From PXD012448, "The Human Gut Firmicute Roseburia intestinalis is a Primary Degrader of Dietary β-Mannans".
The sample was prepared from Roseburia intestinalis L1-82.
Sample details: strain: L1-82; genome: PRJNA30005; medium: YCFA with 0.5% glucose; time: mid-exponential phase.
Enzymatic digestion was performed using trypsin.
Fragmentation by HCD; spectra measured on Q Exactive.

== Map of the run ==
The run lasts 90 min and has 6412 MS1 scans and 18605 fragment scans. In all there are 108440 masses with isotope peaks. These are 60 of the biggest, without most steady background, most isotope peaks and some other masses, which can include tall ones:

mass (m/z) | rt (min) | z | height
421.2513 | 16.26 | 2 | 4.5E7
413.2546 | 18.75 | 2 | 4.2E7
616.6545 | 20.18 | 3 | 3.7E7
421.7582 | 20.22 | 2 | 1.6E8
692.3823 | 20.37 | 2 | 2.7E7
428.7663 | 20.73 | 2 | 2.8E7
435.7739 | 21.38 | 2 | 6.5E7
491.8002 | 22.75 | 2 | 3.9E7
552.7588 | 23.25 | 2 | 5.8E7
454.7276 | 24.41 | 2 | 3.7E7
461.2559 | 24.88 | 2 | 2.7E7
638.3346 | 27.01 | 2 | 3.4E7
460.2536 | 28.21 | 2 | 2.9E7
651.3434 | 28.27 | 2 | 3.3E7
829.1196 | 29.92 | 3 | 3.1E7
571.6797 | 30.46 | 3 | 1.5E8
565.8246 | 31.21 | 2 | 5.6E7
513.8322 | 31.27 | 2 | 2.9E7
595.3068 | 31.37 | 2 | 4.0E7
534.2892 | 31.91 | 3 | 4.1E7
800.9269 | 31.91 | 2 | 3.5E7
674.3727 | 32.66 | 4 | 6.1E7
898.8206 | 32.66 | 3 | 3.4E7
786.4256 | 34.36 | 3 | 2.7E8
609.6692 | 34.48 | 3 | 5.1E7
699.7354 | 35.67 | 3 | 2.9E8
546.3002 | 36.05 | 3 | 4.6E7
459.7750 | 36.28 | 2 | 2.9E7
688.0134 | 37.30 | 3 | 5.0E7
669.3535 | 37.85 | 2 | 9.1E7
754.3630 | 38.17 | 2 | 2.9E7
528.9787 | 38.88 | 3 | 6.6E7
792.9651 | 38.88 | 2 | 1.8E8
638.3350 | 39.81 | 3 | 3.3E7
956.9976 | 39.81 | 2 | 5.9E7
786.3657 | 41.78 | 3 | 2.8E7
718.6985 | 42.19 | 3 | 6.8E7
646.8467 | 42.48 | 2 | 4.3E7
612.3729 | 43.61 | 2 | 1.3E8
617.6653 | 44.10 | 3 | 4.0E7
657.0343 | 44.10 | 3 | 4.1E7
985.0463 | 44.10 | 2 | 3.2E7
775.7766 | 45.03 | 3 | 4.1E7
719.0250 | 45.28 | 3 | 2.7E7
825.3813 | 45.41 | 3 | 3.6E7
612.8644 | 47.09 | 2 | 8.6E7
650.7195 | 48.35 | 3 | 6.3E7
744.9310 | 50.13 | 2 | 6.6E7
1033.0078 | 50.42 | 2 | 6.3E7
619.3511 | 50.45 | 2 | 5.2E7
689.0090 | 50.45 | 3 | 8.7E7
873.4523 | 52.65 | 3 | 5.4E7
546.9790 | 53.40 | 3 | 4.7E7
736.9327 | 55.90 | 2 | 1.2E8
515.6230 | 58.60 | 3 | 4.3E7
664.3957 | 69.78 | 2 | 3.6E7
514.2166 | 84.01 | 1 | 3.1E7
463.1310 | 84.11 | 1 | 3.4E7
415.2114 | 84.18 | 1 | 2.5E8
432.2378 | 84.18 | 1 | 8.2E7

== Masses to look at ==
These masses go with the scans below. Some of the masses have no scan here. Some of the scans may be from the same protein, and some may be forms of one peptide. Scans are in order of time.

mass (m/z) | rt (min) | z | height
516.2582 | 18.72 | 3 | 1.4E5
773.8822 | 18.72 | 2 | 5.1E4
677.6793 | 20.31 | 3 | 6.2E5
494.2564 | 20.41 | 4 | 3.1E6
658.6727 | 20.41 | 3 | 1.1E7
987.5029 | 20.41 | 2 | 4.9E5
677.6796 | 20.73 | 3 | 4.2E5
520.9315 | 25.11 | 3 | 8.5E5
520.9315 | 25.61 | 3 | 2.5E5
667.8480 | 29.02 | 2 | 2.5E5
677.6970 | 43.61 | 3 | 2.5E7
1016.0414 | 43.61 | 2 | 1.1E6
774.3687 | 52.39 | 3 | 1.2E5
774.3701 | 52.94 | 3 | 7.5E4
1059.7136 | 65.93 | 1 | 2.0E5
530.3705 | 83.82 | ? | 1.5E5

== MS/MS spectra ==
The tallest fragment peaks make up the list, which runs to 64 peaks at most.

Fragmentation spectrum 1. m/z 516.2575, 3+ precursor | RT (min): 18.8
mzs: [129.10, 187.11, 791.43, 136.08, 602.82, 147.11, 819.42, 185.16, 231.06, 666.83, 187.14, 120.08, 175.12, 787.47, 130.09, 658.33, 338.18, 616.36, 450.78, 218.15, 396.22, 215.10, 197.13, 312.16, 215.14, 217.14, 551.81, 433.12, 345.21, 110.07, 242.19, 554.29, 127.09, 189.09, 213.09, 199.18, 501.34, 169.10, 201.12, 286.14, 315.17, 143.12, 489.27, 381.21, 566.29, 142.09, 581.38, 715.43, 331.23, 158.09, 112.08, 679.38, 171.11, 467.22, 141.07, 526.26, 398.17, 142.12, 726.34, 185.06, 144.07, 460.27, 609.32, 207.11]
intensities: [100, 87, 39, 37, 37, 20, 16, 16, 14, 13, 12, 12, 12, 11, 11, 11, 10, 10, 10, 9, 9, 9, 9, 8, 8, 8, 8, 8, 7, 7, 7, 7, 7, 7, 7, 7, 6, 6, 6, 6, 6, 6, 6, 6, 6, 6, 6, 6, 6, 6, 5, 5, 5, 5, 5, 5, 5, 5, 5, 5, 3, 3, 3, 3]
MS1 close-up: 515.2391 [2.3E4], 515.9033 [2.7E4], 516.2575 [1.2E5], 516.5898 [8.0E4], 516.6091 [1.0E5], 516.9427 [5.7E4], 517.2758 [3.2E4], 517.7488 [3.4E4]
Candidate: DVDDSDLGLKGSPTK (prob. 0.99)
From: Electron transfer flavoprotein small subunit (carD, C7G574)
Fragment matches: 129.10 y1-H2O | 130.09 y1-NH3 | 147.11 y1 | 187.11 a2 | 215.10 b2 | 286.14 int(DLG) | 345.21 y3 | 433.12 int(DDSD) | 450.78 y9++ | 489.27 y5 | 551.81 y11++ | 609.32 y12++ | 666.83 y13++ | 787.47 y8

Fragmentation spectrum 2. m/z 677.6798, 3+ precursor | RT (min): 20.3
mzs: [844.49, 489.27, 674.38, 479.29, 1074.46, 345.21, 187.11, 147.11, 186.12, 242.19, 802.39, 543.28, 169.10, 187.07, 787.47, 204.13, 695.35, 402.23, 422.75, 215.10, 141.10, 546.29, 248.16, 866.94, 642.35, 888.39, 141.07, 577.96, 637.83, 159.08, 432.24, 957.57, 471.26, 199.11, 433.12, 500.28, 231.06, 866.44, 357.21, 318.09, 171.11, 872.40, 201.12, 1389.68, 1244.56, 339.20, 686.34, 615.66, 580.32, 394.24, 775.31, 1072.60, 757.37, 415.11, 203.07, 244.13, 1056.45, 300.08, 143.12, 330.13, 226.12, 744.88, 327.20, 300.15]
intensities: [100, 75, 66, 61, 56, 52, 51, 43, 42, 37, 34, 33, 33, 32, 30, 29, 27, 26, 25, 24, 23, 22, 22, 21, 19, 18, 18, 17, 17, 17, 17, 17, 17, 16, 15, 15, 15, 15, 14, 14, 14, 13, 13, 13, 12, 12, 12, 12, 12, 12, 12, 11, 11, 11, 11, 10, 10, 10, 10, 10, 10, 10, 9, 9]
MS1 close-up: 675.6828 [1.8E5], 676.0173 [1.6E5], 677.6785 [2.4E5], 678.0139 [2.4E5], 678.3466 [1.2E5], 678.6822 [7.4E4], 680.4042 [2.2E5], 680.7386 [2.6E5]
Compared with scan 1, the neutral mass is about 484.27 Da heavier. The peaks in common include that scan's y1, y3 and y5.
Candidate: ADLKDVDDSDLGLK[Carbamidomethyl]GSPTK (prob. 0.75) or other (prob. 0.25)
From: Electron transfer flavoprotein small subunit (carD, C7G574), if the peptide is right
Fragment matches: 143.12 int(LG-CO) | 147.11 y1 | 159.08 a2 | 171.11 int(LG) | 187.07 b2 | 187.11 int(DV-CO) | 199.11 int(PT) | 203.07 int(DS) | 215.10 int(DV) | 231.06 int(DD) | 242.19 int(LK) | 244.13 int(KD) | 248.16 y2 | 300.08 int(DDS-H2O) | 300.15 b3 | 318.09 int(DDS) | 327.20 y3-H2O | 330.13 int(DVD) | 345.21 y3 | 357.21 int(DLK) | 394.24 y7++ | 422.75 y8++ | 432.24 y4 | 433.12 int(DDSD) | 471.26 y5-H2O | 479.29 y9++ | 489.27 y5 | 543.28 b5 | 577.96 y16+++ | 580.32 y11++ | 615.66 y17+++ | 637.83 y12++ | 642.35 b6 | 674.38 y6 | 686.34 y13-H2O++ | 695.35 y13++ | 744.88 y14++ | 757.37 b7 | 787.47 y7 | 802.39 y15++ | 844.49 y8 | 866.44 y16++ | 866.94 y16++ M+1 | 872.40 b8 | 957.57 y9 | 1056.45 b10-H2O | 1072.60 y10 | 1074.46 b10 | 1244.56 b12 | 1389.68 y13

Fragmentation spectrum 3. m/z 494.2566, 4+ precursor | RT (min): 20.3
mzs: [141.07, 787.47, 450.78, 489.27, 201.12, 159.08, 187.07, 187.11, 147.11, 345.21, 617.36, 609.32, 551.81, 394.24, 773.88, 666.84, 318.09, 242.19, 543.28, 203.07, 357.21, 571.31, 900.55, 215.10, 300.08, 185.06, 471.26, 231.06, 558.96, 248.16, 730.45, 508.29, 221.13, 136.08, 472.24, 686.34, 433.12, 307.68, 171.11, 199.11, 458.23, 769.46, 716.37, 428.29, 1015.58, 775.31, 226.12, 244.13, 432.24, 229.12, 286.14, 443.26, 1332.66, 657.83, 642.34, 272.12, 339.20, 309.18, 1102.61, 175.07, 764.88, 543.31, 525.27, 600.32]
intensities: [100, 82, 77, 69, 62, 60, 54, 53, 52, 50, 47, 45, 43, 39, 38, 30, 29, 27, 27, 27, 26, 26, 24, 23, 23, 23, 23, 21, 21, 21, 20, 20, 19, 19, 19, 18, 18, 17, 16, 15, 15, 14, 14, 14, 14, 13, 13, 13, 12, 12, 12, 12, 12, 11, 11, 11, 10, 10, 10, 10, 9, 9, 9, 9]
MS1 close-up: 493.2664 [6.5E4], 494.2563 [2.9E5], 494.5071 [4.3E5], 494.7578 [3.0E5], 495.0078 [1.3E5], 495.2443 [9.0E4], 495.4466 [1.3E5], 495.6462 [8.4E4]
Relative to scan 1, the neutral mass is about 427.25 Da heavier. The peaks in common include scan 1's y1, y3, y5, y8, y9++, y11++, y12++ and y13++. Moved by the same mass: that scan's b2 to 642.34 (b6 here).
Candidate: ADLKDVDDSDLGLKGSPTK (prob. 0.99)
From: Electron transfer flavoprotein small subunit (carD, C7G574)
Fragment matches: 147.11 y1 | 159.08 a2 | 171.11 int(LG) | 175.07 int(DS-CO) | 185.06 int(DS-H2O) | 187.07 b2 | 187.11 int(DV-CO) | 199.11 int(PT) | 201.12 int(DL-CO) | 203.07 int(DS) | 215.10 int(DV) | 229.12 int(DL) | 231.06 int(DD) | 242.19 int(LK) | 244.13 int(KD) | 248.16 y2 | 286.14 int(DLG) | 300.08 int(DDS-H2O) | 309.18 y6++ | 318.09 int(DDS) | 345.21 y3 | 357.21 y7-NH3++ | 394.24 y8++ | 432.24 y4 | 433.12 int(DDSD) | 450.78 y9++ | 458.23 int(KDVD) | 471.26 y5-H2O | 472.24 y5-NH3 | 489.27 y5 | 508.29 y10++ | 525.27 b5-H2O | 543.28 b5 | 551.81 y11++ | 558.96 y16+++ | 600.32 y12-H2O++ | 609.32 y12++ | 617.36 y6 | 642.34 b6 | 657.83 y13-H2O++ | 666.84 y13++ | 716.37 y14++ | 730.45 y7 | 764.88 y15-H2O++ | 769.46 y8-H2O | 773.88 y15++ | 787.47 y8 | 900.55 y9 | 1015.58 y10 | 1102.61 y11 | 1332.66 y13

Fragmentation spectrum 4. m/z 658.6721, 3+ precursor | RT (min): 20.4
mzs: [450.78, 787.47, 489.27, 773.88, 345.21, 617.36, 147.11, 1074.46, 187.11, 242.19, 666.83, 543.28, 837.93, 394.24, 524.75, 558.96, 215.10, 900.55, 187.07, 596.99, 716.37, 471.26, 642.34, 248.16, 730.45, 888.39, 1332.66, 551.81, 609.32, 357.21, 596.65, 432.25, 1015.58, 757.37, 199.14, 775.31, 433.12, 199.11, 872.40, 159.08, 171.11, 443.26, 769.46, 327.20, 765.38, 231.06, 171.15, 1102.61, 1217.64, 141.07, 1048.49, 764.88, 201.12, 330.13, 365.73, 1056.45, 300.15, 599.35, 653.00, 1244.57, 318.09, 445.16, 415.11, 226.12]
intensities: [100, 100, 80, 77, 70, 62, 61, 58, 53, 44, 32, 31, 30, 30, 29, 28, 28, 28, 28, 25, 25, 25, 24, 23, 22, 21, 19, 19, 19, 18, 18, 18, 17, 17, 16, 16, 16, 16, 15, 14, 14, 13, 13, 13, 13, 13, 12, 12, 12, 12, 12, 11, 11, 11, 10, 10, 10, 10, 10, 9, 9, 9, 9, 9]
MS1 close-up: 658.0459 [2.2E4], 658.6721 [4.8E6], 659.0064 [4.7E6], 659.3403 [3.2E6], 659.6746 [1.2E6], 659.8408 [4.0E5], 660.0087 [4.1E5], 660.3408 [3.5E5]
Same neutral mass as scan 3, at another charge and at about the same time. The peaks in common include scan 3's y11, y11++, y12++, y13, y13++, y14++, y15++ and y16+++.
Candidate: ADLKDVDDSDLGLKGSPTK (prob. 0.99)
From: Electron transfer flavoprotein small subunit (carD, C7G574)
Fragment matches: 147.11 y1 | 159.08 a2 | 171.11 int(LG) | 187.07 b2 | 187.11 int(DV-CO) | 199.11 int(PT) | 215.10 int(DV) | 231.06 int(DD) | 242.19 int(LK) | 248.16 y2 | 300.15 b3 | 318.09 int(DDS) | 327.20 y3-H2O | 330.13 int(DVD) | 345.21 y3 | 357.21 y7-NH3++ | 365.73 y7++ | 394.24 y8++ | 432.25 y4 | 433.12 int(DDSD) | 445.16 int(DVDD) | 450.78 y9++ | 471.26 y5-H2O | 489.27 y5 | 543.28 b5 | 551.81 y11++ | 558.96 y16+++ | 596.65 y17+++ | 596.99 y17+++ M+1 | 599.35 y6-H2O | 609.32 y12++ | 617.36 y6 | 642.34 b6 | 666.83 y13++ | 716.37 y14++ | 730.45 y7 | 757.37 b7 | 764.88 y15-H2O++ | 765.38 y15-H2O++ M+1 | 769.46 y8-H2O | 773.88 y15++ | 787.47 y8 | 837.93 y16++ | 872.40 b8 | 900.55 y9 | 1015.58 y10 | 1056.45 b10-H2O | 1074.46 b10 | 1102.61 y11 | 1217.64 y12 | 1244.57 b12 | 1332.66 y13

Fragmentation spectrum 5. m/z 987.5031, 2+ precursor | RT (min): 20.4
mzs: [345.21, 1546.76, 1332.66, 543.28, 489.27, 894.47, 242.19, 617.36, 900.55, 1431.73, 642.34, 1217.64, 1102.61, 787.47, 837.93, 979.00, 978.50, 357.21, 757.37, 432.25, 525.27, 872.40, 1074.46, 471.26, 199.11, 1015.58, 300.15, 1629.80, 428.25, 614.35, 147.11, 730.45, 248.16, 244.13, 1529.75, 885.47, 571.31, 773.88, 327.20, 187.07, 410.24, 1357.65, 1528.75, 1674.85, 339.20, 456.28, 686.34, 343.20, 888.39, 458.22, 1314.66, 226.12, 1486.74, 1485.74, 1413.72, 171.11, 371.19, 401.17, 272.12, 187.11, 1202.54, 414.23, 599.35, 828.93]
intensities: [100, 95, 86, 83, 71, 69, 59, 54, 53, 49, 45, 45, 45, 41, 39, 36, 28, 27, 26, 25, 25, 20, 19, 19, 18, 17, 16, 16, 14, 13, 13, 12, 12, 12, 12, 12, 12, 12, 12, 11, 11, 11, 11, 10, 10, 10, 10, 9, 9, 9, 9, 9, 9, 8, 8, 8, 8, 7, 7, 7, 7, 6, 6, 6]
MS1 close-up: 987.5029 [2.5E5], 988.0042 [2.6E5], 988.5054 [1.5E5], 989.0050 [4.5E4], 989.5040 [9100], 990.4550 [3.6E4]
The same neutral mass as scan 4, at another charge and at about the same time. The peaks in common include scan 4's y8, y9, y10, y11, y12, y13, y15++ and y16++.
Candidate: ADLKDVDDSDLGLKGSPTK (prob. 0.99)
From: Electron transfer flavoprotein small subunit (carD, C7G574)
Fragment matches: 147.11 y1 | 171.11 int(LG) | 187.07 b2 | 199.11 int(PT) | 242.19 int(LK) | 244.13 int(KD) | 248.16 y2 | 300.15 b3 | 327.20 y3-H2O | 343.20 int(KDV) | 345.21 y3 | 357.21 int(DLK) | 410.24 b4-H2O | 414.23 y4-H2O | 428.25 b4 | 432.25 y4 | 456.28 int(LKDV) | 458.22 int(KDVD) | 471.26 y5-H2O | 489.27 y5 | 525.27 b5-H2O | 543.28 b5 | 599.35 y6-H2O | 614.35 a6 | 617.36 y6 | 642.34 b6 | 730.45 y7 | 757.37 b7 | 773.88 y15++ | 787.47 y8 | 828.93 y16-H2O++ | 837.93 y16++ | 872.40 b8 | 885.47 y17-H2O++ | 894.47 y17++ | 900.55 y9 | 978.50 prec-H2O++ | 979.00 prec-H2O++ M+1 | 1015.58 y10 | 1074.46 b10 | 1102.61 y11 | 1217.64 y12 | 1314.66 y13-H2O | 1332.66 y13 | 1357.65 b13 | 1413.72 y14-H2O | 1431.73 y14 | 1485.74 b14 | 1486.74 b14 M+1 | 1528.75 y15-H2O | 1529.75 y15-H2O M+1 | 1546.76 y15 | 1629.80 b16 | 1674.85 y16

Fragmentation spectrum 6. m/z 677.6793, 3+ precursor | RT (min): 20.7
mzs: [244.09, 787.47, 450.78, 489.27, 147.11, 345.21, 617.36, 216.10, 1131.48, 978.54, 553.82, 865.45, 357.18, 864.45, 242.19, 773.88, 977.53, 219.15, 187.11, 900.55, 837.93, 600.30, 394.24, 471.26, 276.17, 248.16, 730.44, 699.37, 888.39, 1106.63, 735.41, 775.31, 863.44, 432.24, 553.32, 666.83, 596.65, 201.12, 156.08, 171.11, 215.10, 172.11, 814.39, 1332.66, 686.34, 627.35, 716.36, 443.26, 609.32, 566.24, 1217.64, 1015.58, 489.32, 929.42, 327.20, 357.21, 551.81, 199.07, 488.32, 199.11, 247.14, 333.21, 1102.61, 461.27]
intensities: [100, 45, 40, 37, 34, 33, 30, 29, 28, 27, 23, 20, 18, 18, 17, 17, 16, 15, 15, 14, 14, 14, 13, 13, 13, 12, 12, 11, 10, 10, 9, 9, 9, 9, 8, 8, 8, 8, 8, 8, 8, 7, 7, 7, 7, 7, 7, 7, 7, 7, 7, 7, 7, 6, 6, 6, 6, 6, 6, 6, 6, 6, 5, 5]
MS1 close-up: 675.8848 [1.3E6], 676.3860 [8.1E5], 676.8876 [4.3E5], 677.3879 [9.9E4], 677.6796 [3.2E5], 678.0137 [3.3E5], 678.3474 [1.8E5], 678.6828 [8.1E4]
Compared with scan 3, the neutral mass is about 57.02 Da heavier. Shared peaks include that scan's y10, y11, y11++, y12++, y13, y13++, y14++ and y15++. Moved by the same mass: scan 3's b2 to 244.09, b5 to 600.30, b6 to 699.37.
Candidate: [Carbamidomethyl]-ADLKDVDDSDLGLKGSPTK (prob. 0.70) or other (prob. 0.30)
From: Electron transfer flavoprotein small subunit (carD, C7G574), if the peptide is right
Fragment matches: 147.11 y1 | 171.11 int(LG) | 187.11 int(DV-CO) | 199.11 int(PT) | 215.10 int(DV) | 216.10 a2 | 242.19 int(LK) | 244.09 b2 | 248.16 y2 | 327.20 y3-H2O | 345.21 y3 | 357.18 b3 | 357.21 y7-NH3++ | 394.24 y8++ | 432.24 y4 | 450.78 y9++ | 471.26 y5-H2O | 489.27 y5 | 551.81 y11++ | 566.24 b10++ | 596.65 y17+++ | 600.30 b5 | 609.32 y12++ | 617.36 y6 | 666.83 y13++ | 699.37 b6 | 716.36 y14++ | 730.44 y7 | 773.88 y15++ | 787.47 y8 | 814.39 b7 | 837.93 y16++ | 900.55 y9 | 929.42 b8 | 1015.58 y10 | 1102.61 y11 | 1131.48 b10 | 1217.64 y12 | 1332.66 y13

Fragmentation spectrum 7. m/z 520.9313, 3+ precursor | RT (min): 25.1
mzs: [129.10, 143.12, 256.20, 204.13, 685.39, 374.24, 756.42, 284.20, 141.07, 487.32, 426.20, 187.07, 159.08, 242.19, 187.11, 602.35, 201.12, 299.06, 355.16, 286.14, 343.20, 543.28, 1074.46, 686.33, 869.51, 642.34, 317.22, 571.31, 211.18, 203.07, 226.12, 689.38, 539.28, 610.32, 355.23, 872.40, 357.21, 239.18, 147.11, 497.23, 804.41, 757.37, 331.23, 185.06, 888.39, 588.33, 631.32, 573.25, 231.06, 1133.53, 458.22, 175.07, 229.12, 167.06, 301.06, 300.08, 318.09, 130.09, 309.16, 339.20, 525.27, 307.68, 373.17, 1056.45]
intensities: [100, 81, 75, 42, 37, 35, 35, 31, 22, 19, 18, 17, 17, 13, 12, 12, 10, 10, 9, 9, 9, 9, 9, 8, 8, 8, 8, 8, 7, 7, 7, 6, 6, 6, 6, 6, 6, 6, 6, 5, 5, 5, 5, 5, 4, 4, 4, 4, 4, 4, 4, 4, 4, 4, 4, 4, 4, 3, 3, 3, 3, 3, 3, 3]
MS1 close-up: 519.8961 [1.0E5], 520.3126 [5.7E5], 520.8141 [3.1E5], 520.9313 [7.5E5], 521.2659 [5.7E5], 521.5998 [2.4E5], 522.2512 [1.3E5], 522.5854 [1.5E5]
Candidate: no reliable match

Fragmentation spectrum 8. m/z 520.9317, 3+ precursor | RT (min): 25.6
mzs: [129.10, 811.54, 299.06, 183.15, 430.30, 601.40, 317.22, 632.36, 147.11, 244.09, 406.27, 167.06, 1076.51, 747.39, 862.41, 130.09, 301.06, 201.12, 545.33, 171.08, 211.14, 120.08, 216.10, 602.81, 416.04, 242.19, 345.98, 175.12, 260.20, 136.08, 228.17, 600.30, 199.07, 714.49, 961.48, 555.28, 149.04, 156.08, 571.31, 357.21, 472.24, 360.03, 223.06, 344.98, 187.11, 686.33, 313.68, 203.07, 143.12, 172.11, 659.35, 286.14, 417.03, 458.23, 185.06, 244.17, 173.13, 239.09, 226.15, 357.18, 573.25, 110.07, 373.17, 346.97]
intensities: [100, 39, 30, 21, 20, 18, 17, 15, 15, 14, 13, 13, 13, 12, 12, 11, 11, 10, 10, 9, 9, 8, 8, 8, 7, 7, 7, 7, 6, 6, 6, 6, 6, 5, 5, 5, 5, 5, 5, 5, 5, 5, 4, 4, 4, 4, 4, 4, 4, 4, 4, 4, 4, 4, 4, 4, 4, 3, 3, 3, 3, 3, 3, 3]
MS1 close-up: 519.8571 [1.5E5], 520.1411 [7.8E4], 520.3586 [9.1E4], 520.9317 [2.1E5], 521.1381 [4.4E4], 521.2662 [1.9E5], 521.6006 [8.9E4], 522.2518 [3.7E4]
Candidate: [Carbamidomethyl]-ADLKDVDDSDLGLK (prob. 0.70) or other (prob. 0.30)
From: Electron transfer flavoprotein small subunit (carD, C7G574), if the peptide is right
Fragment matches: 129.10 y1-H2O | 130.09 y1-NH3 | 147.11 y1 | 216.10 a2 | 242.19 y2-H2O | 244.09 b2 | 260.20 y2 | 286.14 int(DLG) | 317.22 y3 | 357.18 b3 | 357.21 int(DLK) | 373.17 int(SDLG) | 430.30 y4 | 458.23 int(KDVD) | 472.24 y9-H2O++ | 545.33 y5 | 600.30 b5 | 602.81 y11++ | 632.36 y6 | 659.35 y12++ | 747.39 y7 | 862.41 y8 | 961.48 y9 | 1076.51 y10

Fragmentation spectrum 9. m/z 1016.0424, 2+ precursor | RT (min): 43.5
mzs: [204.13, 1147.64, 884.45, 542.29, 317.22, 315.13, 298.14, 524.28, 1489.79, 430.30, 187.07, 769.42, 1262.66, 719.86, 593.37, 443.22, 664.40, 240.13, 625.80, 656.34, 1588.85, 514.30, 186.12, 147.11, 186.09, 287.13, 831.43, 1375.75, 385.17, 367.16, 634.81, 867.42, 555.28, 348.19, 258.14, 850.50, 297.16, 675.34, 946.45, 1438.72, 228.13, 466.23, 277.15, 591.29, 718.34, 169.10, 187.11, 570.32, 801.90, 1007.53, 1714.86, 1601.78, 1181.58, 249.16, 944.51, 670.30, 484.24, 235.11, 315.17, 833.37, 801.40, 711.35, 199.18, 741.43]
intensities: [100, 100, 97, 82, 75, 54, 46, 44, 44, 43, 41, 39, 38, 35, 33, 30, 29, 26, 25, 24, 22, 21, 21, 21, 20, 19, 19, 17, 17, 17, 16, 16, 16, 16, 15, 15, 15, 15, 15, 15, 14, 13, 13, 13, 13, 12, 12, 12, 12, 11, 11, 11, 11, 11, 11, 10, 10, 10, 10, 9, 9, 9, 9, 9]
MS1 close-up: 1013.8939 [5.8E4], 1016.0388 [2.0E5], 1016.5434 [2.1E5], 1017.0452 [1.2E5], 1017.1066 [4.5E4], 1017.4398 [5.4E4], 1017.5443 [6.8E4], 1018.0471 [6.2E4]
Candidate: GAGEKVNLDPAESVAYLIGK (prob. 0.99)
From: Electron transfer flavoprotein small subunit (carD, C7G574)
Fragment matches: 147.11 y1 | 169.10 int(PA) | 186.09 b3 | 186.12 y2-H2O | 187.07 int(GE) | 187.11 y2-NH3 | 204.13 y2 | 228.13 int(NL) | 235.11 int(AY) | 240.13 int(EK-H2O) | 249.16 int(YL-CO) | 258.14 int(EK) | 277.15 int(YL) | 287.13 a4 | 297.16 int(GEK-H2O) | 298.14 int(PAE) | 315.13 b4 | 315.17 int(GEK) | 317.22 y3 | 348.19 int(AYL) | 385.17 int(PAES) | 430.30 y4 | 443.22 b5 | 484.24 int(PAESV) | 514.30 a6 | 524.28 b6-H2O | 542.29 b6 | 555.28 int(PAESVA) | 591.29 b12++ | 593.37 y5 | 625.80 b13-H2O++ | 634.81 b13++ | 656.34 b7 | 664.40 y6 | 675.34 b14-H2O++ | 711.35 b15-NH3++ | 719.86 b15++ | 741.43 a8 | 769.42 b8 | 801.40 b16++ | 801.90 b16++ M+1 | 850.50 y8 | 867.42 b9-NH3 | 884.45 b9 | 1007.53 prec-NH3++ | 1147.64 y11 | 1181.58 b12 | 1262.66 y12 | 1375.75 y13 | 1438.72 b15 | 1489.79 y14 | 1588.85 y15 | 1601.78 b16 | 1714.86 b17

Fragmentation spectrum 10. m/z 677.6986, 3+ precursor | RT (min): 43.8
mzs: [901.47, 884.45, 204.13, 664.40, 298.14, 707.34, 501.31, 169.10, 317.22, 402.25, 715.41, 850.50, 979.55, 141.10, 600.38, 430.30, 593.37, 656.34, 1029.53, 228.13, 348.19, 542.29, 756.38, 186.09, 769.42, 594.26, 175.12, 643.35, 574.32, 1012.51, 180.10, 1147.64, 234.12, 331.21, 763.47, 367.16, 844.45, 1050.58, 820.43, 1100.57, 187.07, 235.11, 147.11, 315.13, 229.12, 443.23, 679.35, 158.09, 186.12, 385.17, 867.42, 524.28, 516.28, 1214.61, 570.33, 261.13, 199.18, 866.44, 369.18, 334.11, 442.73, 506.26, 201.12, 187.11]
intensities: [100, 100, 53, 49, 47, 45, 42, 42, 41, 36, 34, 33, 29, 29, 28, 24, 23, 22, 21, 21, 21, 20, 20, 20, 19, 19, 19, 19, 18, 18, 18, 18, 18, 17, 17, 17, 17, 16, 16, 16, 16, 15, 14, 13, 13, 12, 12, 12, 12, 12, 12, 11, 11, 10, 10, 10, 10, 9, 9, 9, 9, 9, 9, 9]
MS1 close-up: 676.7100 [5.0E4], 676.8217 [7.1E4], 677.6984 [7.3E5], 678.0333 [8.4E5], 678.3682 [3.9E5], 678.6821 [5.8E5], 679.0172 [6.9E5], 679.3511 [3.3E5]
Same neutral mass as scan 9, in a different charge state and at about the same time. Shared peaks include scan 9's y1, y2, y3, y4, y5, y6, y8 and y11.
Candidate: GAGEKVNLDPAESVAYLIGK (prob. 0.99)
From: Electron transfer flavoprotein small subunit (carD, C7G574)
Fragment matches: 141.10 int(PA-CO) | 147.11 y1 | 158.09 a3 | 169.10 int(PA) | 186.09 b3 | 186.12 y2-H2O | 187.07 int(GE) | 187.11 y2-NH3 | 201.12 int(LD-CO) | 204.13 y2 | 228.13 int(NL) | 229.12 int(LD) | 235.11 int(AY) | 298.14 int(PAE) | 315.13 b4 | 317.22 y3 | 348.19 int(AYL) | 385.17 int(PAES) | 430.30 y4 | 442.73 b9++ | 443.23 b5 | 524.28 b6-H2O | 542.29 b6 | 574.32 y11++ | 593.37 y5 | 656.34 b7 | 664.40 y6 | 763.47 y7 | 769.42 b8 | 850.50 y8 | 866.44 b9-H2O | 867.42 b9-NH3 | 884.45 b9 | 979.55 y9 | 1050.58 y10 | 1147.64 y11
Likely also present: LM[Oxidation]GEFLINAQGEDVVAGVR/3 at m/z 678.68, with 175.12 y1 | 261.13 b2 | 331.21 y3 | 402.25 y4 | 501.31 y5 | 594.26 b5 | 600.38 y6 | 707.34 b6 | 715.41 y7 | 820.43 b7 | 844.45 y8 | 901.47 y9 | 1029.53 y10 | 1100.57 y11 | 1214.61 y12

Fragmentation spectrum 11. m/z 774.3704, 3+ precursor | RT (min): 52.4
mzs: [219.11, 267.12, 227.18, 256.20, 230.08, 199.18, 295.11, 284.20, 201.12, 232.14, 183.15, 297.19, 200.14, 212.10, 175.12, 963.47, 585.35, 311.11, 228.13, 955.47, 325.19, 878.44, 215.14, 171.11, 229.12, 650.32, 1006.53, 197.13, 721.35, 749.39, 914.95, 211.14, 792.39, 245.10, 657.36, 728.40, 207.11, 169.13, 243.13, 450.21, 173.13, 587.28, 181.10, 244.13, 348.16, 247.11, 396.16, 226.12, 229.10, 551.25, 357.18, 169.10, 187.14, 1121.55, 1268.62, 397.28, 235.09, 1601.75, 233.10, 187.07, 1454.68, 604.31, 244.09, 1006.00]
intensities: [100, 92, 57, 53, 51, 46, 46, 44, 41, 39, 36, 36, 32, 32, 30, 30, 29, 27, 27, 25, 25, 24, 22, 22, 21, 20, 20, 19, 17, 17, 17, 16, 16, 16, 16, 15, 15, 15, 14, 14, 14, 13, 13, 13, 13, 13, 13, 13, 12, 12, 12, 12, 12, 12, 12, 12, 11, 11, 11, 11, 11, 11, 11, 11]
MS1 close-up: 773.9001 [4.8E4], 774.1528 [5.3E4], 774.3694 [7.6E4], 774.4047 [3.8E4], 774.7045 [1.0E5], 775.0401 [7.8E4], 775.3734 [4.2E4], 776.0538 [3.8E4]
Candidate: YMTPGGIFDAFDKEVTVW[Dioxidation]GR (prob. 0.90)
From: Electron transfer flavoprotein small subunit (carD, C7G574)
Fragment matches: 175.12 y1 | 212.10 int(PGG) | 228.13 int(GGI) | 232.14 y2 | 267.12 a2 | 295.11 b2 | 325.19 int(PGGI) | 396.16 b3 | 450.21 y3 | 587.28 int(PGGIFD) | 650.32 y5 | 749.39 y6 | 878.44 y7 | 914.95 y16++ | 963.47 y17++ | 1006.53 y8 | 1121.55 y9 | 1268.62 y10 | 1454.68 y12 | 1601.75 y13

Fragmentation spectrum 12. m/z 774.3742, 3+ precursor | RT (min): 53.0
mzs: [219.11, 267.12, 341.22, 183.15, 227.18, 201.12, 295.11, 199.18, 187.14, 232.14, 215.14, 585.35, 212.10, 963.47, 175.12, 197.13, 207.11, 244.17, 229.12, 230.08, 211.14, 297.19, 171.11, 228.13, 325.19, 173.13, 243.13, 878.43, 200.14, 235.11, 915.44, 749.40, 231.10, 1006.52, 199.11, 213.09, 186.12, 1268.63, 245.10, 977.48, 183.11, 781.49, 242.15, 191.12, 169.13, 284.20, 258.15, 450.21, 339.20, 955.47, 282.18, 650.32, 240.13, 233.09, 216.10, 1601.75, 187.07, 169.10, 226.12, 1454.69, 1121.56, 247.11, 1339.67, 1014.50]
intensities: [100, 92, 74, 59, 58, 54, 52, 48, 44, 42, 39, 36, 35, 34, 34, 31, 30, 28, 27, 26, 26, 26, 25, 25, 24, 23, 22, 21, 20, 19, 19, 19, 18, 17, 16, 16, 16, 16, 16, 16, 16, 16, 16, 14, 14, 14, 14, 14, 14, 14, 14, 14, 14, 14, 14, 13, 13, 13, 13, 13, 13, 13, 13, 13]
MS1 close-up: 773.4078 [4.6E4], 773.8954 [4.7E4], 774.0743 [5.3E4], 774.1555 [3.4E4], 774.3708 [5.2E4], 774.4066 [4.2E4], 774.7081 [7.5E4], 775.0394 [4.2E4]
Same precursor as scan 11. Shared peaks include that scan's y6, y7, y8, y9, y10, y12, y13 and y17++.
Candidate: YMTPGGIFDAFDKEVTVW[Dioxidation]GR (prob. 0.90)
From: Electron transfer flavoprotein small subunit (carD, C7G574)
Fragment matches: 175.12 y1 | 212.10 int(PGG) | 228.13 int(GGI) | 232.14 y2 | 267.12 a2 | 295.11 b2 | 325.19 int(PGGI) | 450.21 y3 | 650.32 y5 | 749.40 y6 | 878.43 y7 | 963.47 y17++ | 1006.52 y8 | 1121.56 y9 | 1268.63 y10 | 1339.67 y11 | 1454.69 y12 | 1601.75 y13

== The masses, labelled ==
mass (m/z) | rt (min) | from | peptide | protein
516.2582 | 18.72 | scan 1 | DVDDSDLGLKGSPTK | carD
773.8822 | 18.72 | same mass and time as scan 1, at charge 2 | DVDDSDLGLKGSPTK | carD
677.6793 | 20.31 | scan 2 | ADLKDVDDSDLGLK[Carbamidomethyl]GSPTK (uncertain) | carD, if the peptide is right
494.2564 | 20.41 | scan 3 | ADLKDVDDSDLGLKGSPTK | carD
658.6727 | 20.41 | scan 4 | ADLKDVDDSDLGLKGSPTK | carD
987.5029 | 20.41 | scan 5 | ADLKDVDDSDLGLKGSPTK | carD
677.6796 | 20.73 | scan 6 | [Carbamidomethyl]-ADLKDVDDSDLGLKGSPTK (uncertain) | carD, if the peptide is right
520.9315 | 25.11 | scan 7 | unlabelled | -
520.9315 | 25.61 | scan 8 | [Carbamidomethyl]-ADLKDVDDSDLGLK (uncertain) | carD, if the peptide is right
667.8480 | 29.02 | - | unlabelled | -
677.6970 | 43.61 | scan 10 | GAGEKVNLDPAESVAYLIGK | carD
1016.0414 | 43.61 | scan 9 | GAGEKVNLDPAESVAYLIGK | carD
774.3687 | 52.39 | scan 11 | YMTPGGIFDAFDKEVTVW[Dioxidation]GR | carD
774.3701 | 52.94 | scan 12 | YMTPGGIFDAFDKEVTVW[Dioxidation]GR | carD
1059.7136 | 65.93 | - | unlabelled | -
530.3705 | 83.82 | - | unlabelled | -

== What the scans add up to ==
- Scans 1, 3, 4, 5, 9, 10, 11 and 12: 4 peptides of Electron transfer flavoprotein small subunit (carD, C7G574). These scans cover residues 185-223 and 234-253 of its 260 residues. Scans 2, 6 and 8 may belong here too.